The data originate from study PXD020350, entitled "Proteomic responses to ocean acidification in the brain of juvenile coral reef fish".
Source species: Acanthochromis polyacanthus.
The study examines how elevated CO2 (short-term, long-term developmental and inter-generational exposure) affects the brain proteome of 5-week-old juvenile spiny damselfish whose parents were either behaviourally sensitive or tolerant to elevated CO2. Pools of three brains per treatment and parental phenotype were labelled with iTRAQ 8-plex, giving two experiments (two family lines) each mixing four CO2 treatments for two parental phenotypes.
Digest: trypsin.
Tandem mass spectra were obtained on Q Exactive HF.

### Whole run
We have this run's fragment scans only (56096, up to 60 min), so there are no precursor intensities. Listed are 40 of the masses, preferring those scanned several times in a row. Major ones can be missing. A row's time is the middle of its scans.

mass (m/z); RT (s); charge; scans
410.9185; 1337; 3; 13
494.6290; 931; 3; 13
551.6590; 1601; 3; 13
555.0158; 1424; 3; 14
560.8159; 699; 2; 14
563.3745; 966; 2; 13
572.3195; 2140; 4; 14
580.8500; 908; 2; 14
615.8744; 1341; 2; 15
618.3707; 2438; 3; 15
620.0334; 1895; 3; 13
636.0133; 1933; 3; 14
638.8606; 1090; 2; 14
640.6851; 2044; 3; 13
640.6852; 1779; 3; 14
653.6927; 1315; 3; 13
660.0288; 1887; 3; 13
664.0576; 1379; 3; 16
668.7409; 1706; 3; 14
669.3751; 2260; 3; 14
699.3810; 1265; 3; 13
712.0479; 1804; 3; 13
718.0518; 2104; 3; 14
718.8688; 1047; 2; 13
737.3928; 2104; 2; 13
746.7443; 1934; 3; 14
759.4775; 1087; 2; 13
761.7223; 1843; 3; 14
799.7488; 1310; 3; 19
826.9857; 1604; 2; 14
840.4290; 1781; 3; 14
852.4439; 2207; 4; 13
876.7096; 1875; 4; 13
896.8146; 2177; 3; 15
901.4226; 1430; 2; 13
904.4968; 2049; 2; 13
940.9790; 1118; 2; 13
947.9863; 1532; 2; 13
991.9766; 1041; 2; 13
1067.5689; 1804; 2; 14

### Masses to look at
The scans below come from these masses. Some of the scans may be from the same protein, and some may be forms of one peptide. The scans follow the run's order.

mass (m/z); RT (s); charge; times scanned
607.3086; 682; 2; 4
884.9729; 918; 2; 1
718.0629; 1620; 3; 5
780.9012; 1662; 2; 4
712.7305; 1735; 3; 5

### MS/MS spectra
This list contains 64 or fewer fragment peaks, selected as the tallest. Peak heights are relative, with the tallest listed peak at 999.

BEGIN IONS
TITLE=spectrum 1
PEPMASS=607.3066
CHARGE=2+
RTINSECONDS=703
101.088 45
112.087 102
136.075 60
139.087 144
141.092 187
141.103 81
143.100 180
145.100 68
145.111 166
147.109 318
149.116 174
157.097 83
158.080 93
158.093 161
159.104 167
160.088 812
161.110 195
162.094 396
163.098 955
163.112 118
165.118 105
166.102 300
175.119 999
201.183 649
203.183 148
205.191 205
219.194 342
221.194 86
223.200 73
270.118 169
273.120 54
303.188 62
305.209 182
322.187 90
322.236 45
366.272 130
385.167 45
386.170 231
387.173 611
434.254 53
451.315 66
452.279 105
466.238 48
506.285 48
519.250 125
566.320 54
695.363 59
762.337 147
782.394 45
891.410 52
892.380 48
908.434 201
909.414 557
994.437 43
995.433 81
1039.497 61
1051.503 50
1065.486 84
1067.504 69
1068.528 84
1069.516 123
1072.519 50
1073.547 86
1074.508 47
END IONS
Ion assignments: 112.087 = R-NH3 immonium, 158.093 = y1-NH3, 175.119 = y1, 273.120 = y2-NH3, 305.209 = intact tag, 452.279 = b1, 519.250 = y5, 566.320 = b2, 695.363 = b3, 762.337 = y7, 782.394 = b4, 1039.497 = b7
Best candidate: [+304.2054]-FNESAADR
Certainty: high, 99%
Next best: none found

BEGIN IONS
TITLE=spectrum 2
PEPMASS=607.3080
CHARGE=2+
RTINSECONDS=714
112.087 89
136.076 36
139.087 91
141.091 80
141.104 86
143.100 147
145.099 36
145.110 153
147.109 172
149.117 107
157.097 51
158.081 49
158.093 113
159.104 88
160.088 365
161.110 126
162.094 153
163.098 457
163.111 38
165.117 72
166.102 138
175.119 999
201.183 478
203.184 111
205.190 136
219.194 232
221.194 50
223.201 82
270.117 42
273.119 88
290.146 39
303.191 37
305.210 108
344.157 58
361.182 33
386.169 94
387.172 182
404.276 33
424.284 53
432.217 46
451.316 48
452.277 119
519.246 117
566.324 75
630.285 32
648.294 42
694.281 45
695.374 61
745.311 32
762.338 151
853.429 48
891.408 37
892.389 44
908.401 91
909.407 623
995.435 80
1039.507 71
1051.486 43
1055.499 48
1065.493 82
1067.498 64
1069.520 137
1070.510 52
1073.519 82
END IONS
Same precursor as scan 1 and at about the same time. Recurring here: that scan's b1, b2, b3, b7, y1, y5 and y7.
Ion assignments: 112.087 = R-NH3 immonium, 158.093 = y1-NH3, 175.119 = y1, 273.119 = y2-NH3, 290.146 = y2, 305.210 = intact tag, 344.157 = y3-NH3, 361.182 = y3, 424.284 = a1, 432.217 = y4, 452.277 = b1, 519.246 = y5, 566.324 = b2, 630.285 = y6-H2O, 648.294 = y6, 695.374 = b3, 745.311 = y7-NH3, 762.338 = y7, 853.429 = b5, 1039.507 = b7
Best candidate: [+304.2054]-FNESAADR
Certainty: high, 99%
Next best: none found

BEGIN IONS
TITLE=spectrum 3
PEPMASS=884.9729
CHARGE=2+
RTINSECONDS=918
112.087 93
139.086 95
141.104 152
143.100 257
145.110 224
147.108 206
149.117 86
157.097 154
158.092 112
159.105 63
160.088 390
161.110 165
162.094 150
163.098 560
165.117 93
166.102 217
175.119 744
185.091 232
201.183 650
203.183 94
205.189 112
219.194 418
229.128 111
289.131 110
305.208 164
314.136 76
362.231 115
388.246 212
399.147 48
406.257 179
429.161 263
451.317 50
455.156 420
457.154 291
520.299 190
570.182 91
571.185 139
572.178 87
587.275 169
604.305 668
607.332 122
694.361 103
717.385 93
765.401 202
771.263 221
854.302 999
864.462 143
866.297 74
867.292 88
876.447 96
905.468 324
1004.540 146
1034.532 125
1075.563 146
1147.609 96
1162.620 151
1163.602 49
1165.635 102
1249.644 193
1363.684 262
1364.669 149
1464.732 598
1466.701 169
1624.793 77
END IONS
Ion assignments: 112.087 = R-NH3 immonium, 158.092 = y1-NH3, 175.119 = y1, 406.257 = b1, 520.299 = b2, 587.275 = y6-NH3, 604.305 = y6, 607.332 = b3, 694.361 = b4, 717.385 = y7, 765.401 = b5, 864.462 = b6, 876.447 = precursor-NH3^2, 905.468 = y9, 1004.540 = y10, 1034.532 = b8-H2O, 1075.563 = y11, 1147.609 = b9-H2O, 1162.620 = y12, 1165.635 = b9, 1249.644 = y13, 1363.684 = y14
Best candidate: [+304.2054]-TNSSAVSTIPSASSR
Certainty: high, 99%
Next best: none found

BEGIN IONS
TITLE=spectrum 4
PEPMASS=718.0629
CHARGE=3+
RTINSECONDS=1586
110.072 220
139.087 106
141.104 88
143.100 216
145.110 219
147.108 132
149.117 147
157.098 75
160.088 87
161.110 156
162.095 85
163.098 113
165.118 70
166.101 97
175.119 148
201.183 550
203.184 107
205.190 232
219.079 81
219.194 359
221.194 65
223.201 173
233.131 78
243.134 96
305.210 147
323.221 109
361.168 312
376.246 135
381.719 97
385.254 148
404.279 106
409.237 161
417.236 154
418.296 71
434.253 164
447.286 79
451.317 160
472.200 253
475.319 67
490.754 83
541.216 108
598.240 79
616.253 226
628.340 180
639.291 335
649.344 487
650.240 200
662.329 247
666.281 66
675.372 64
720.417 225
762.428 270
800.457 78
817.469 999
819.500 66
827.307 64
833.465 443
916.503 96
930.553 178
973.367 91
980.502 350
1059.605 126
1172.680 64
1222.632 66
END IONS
Ion assignments: 110.072 = H immonium, 175.119 = y1, 305.210 = intact tag, 376.246 = b1, 385.254 = y3, 409.237 = y7^2, 447.286 = b2, 649.344 = b4, 720.417 = y6, 762.428 = b5, 817.469 = y7, 833.465 = b6, 916.503 = b7-CH4SO, 930.553 = y8, 980.502 = b7, 1059.605 = y9, 1172.680 = y10, 1222.632 = b9
Best candidate: [+304.2054]-AASDIAM[+15.9949]IELPPTHPIR
Certainty: high, 99%
Next best: none found

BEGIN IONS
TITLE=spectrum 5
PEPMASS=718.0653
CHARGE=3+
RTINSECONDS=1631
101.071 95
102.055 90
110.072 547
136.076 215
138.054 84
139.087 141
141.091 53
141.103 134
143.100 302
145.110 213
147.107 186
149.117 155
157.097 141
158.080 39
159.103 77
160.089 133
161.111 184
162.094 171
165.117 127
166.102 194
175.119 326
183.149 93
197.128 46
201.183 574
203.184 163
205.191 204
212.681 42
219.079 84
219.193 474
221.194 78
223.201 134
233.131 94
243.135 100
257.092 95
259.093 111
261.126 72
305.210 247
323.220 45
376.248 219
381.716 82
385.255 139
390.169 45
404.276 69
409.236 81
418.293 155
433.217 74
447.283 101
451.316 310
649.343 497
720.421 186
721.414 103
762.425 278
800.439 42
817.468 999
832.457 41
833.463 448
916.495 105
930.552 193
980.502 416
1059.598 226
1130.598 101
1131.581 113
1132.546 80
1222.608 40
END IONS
The same precursor as scan 4. Shared peaks include scan 4's b9, y1, y3, y6, y7, y7^2, y8 and y9.
Ion assignments: 102.055 = E immonium, 110.072 = H immonium, 175.119 = y1, 219.079 = AM[+15.9949] internal, 233.131 = M[+15.9949]I-CO internal, 243.135 = IE internal, 261.126 = M[+15.9949]I internal, 305.210 = intact tag, 376.248 = b1, 385.255 = y3, 390.169 = M[+15.9949]IE internal, 409.236 = y7^2, 433.217 = PPTH internal, 447.283 = b2, 649.343 = b4, 720.421 = y6, 762.425 = b5, 800.439 = y7-NH3, 817.468 = y7, 833.463 = b6, 916.495 = b7-CH4SO, 930.552 = y8, 980.502 = b7, 1059.598 = y9, 1222.608 = b9
Best candidate: [+304.2054]-AASDIAM[+15.9949]IELPPTHPIR
Certainty: high, 99%
Next best: none found

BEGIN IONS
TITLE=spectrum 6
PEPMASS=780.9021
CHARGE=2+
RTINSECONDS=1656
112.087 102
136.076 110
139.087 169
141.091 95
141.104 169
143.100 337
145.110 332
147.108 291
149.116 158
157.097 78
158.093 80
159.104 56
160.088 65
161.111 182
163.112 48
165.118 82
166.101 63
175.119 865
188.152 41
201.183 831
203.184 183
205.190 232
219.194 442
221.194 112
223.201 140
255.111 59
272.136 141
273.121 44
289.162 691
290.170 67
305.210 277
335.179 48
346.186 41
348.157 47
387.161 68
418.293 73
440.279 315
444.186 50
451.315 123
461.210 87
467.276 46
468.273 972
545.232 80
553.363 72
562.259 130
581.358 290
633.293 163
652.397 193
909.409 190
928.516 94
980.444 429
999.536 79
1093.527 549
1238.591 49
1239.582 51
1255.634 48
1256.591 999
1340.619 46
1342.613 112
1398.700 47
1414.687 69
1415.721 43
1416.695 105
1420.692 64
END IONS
Ion assignments: 112.087 = R-NH3 immonium, 136.076 = Y immonium, 158.093 = y1-NH3, 175.119 = y1, 272.136 = y2-H2O, 273.121 = y2-NH3, 348.157 = AEF internal, 387.161 = y3-NH3, 440.279 = a1, 444.186 = y4-NH3, 461.210 = y4, 468.273 = b1, 545.232 = y5-NH3, 553.363 = a2, 562.259 = y5, 581.358 = b2, 633.293 = y6, 652.397 = b3, 909.409 = y8, 928.516 = b5, 980.444 = y9, 999.536 = b6, 1093.527 = y10
Best candidate: [+304.2054]-YLAEFATGNDR
Certainty: high, 99%
Next best: none found

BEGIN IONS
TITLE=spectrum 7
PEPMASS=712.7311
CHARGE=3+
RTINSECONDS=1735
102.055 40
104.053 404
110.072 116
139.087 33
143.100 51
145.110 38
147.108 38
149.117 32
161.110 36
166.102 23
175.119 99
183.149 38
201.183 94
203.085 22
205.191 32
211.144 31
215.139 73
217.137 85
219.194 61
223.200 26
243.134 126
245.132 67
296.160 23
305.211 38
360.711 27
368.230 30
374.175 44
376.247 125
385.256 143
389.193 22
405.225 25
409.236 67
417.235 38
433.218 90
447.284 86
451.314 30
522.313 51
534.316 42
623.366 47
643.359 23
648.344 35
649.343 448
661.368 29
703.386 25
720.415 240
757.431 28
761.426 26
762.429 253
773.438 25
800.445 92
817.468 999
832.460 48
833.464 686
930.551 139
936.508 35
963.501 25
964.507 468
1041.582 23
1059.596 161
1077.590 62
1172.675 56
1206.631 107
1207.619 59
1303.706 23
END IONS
Relative to scan 4, the neutral mass is about 16.00 Da lighter. The peaks in common include that scan's y1, y3, y6, y7, y7^2, y8, y9 and y10. Shifted by that mass: that scan's b7 to 964.507, b9 to 1206.631.
Ion assignments: 102.055 = E immonium, 104.053 = M immonium, 110.072 = H immonium, 175.119 = y1, 183.149 = LP-CO internal, 203.085 = AM internal, 211.144 = LP internal, 215.139 = IE-CO internal, 217.137 = MI-CO internal, 243.134 = IE internal, 245.132 = MI internal, 296.160 = PPT internal, 305.211 = intact tag, 360.711 = y6^2, 368.230 = y3-NH3, 374.175 = MIE internal, 376.247 = b1, 385.256 = y3, 409.236 = y7^2, 433.218 = PPTH internal, 447.284 = b2, 522.313 = y4, 534.316 = b3, 623.366 = y5, 643.359 = y11-H2O^2, 649.343 = b4, 703.386 = y6-NH3, 720.415 = y6, 762.429 = b5, 800.445 = y7-NH3, 817.468 = y7, 833.464 = b6, 930.551 = y8, 936.508 = a7, 964.507 = b7, 1041.582 = y9-H2O, 1059.596 = y9, 1077.590 = b8, 1172.675 = y10, 1206.631 = b9, 1303.706 = y11
Best candidate: [+304.2054]-AASDIAMIELPPTHPIR
Certainty: high, 99%
Next best: none found

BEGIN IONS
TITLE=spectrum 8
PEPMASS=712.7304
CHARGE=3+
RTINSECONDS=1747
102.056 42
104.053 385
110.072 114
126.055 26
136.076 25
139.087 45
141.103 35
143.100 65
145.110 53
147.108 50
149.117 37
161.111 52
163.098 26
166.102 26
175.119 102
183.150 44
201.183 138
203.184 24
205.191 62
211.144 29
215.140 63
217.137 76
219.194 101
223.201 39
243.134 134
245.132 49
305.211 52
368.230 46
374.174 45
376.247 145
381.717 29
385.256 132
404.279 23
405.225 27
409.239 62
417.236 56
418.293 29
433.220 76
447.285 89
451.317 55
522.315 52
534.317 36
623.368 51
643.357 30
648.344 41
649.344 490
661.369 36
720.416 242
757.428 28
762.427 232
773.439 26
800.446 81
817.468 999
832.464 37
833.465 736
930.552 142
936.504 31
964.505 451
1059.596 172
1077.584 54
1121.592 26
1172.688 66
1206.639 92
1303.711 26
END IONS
The same precursor as scan 7 and at about the same time. Recurring here: that scan's y5, y6, y7, y7^2, y8, y9, y10 and y11.
Ion assignments: 102.056 = E immonium, 104.053 = M immonium, 110.072 = H immonium, 175.119 = y1, 183.150 = LP-CO internal, 211.144 = LP internal, 215.140 = IE-CO internal, 217.137 = MI-CO internal, 243.134 = IE internal, 245.132 = MI internal, 305.211 = intact tag, 368.230 = y3-NH3, 374.174 = MIE internal, 376.247 = b1, 385.256 = y3, 409.239 = y7^2, 433.220 = PPTH internal, 447.285 = b2, 522.315 = y4, 534.317 = b3, 623.368 = y5, 643.357 = y11-H2O^2, 649.344 = b4, 720.416 = y6, 762.427 = b5, 800.446 = y7-NH3, 817.468 = y7, 833.465 = b6, 930.552 = y8, 964.505 = b7, 1059.596 = y9, 1077.584 = b8, 1172.688 = y10, 1206.639 = b9, 1303.711 = y11
Best candidate: [+304.2054]-AASDIAMIELPPTHPIR
Certainty: high, 99%
Next best: none found

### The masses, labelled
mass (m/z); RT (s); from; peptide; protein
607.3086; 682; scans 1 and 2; [+304.2054]-FNESAADR; Zinc finger C2HC domain-containing protein 1A (A0A3Q1FQP6)
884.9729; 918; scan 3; [+304.2054]-TNSSAVSTIPSASSR; Zinc finger C2HC domain-containing protein 1A (A0A3Q1FQP6)
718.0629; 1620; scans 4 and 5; [+304.2054]-AASDIAM[+15.9949]IELPPTHPIR; 14-3-3 domain-containing protein (A0A3Q1GV71)
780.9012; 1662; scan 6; [+304.2054]-YLAEFATGNDR; 14-3-3 domain-containing protein (A0A3Q1GV71)
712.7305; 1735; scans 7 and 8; [+304.2054]-AASDIAMIELPPTHPIR; 14-3-3 domain-containing protein (A0A3Q1GV71)

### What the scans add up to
- Scans 1, 2 and 3: 2 peptides of Zinc finger C2HC domain-containing protein 1A (A0A3Q1FQP6). These scans cover residues 138-145 and 184-198 of its 314 residues.
- Scans 4, 5, 6, 7 and 8: 2 peptides of 14-3-3 domain-containing protein (A0A3Q1GV71). These scans cover residues 10-20 and 33-49 of its 128 residues.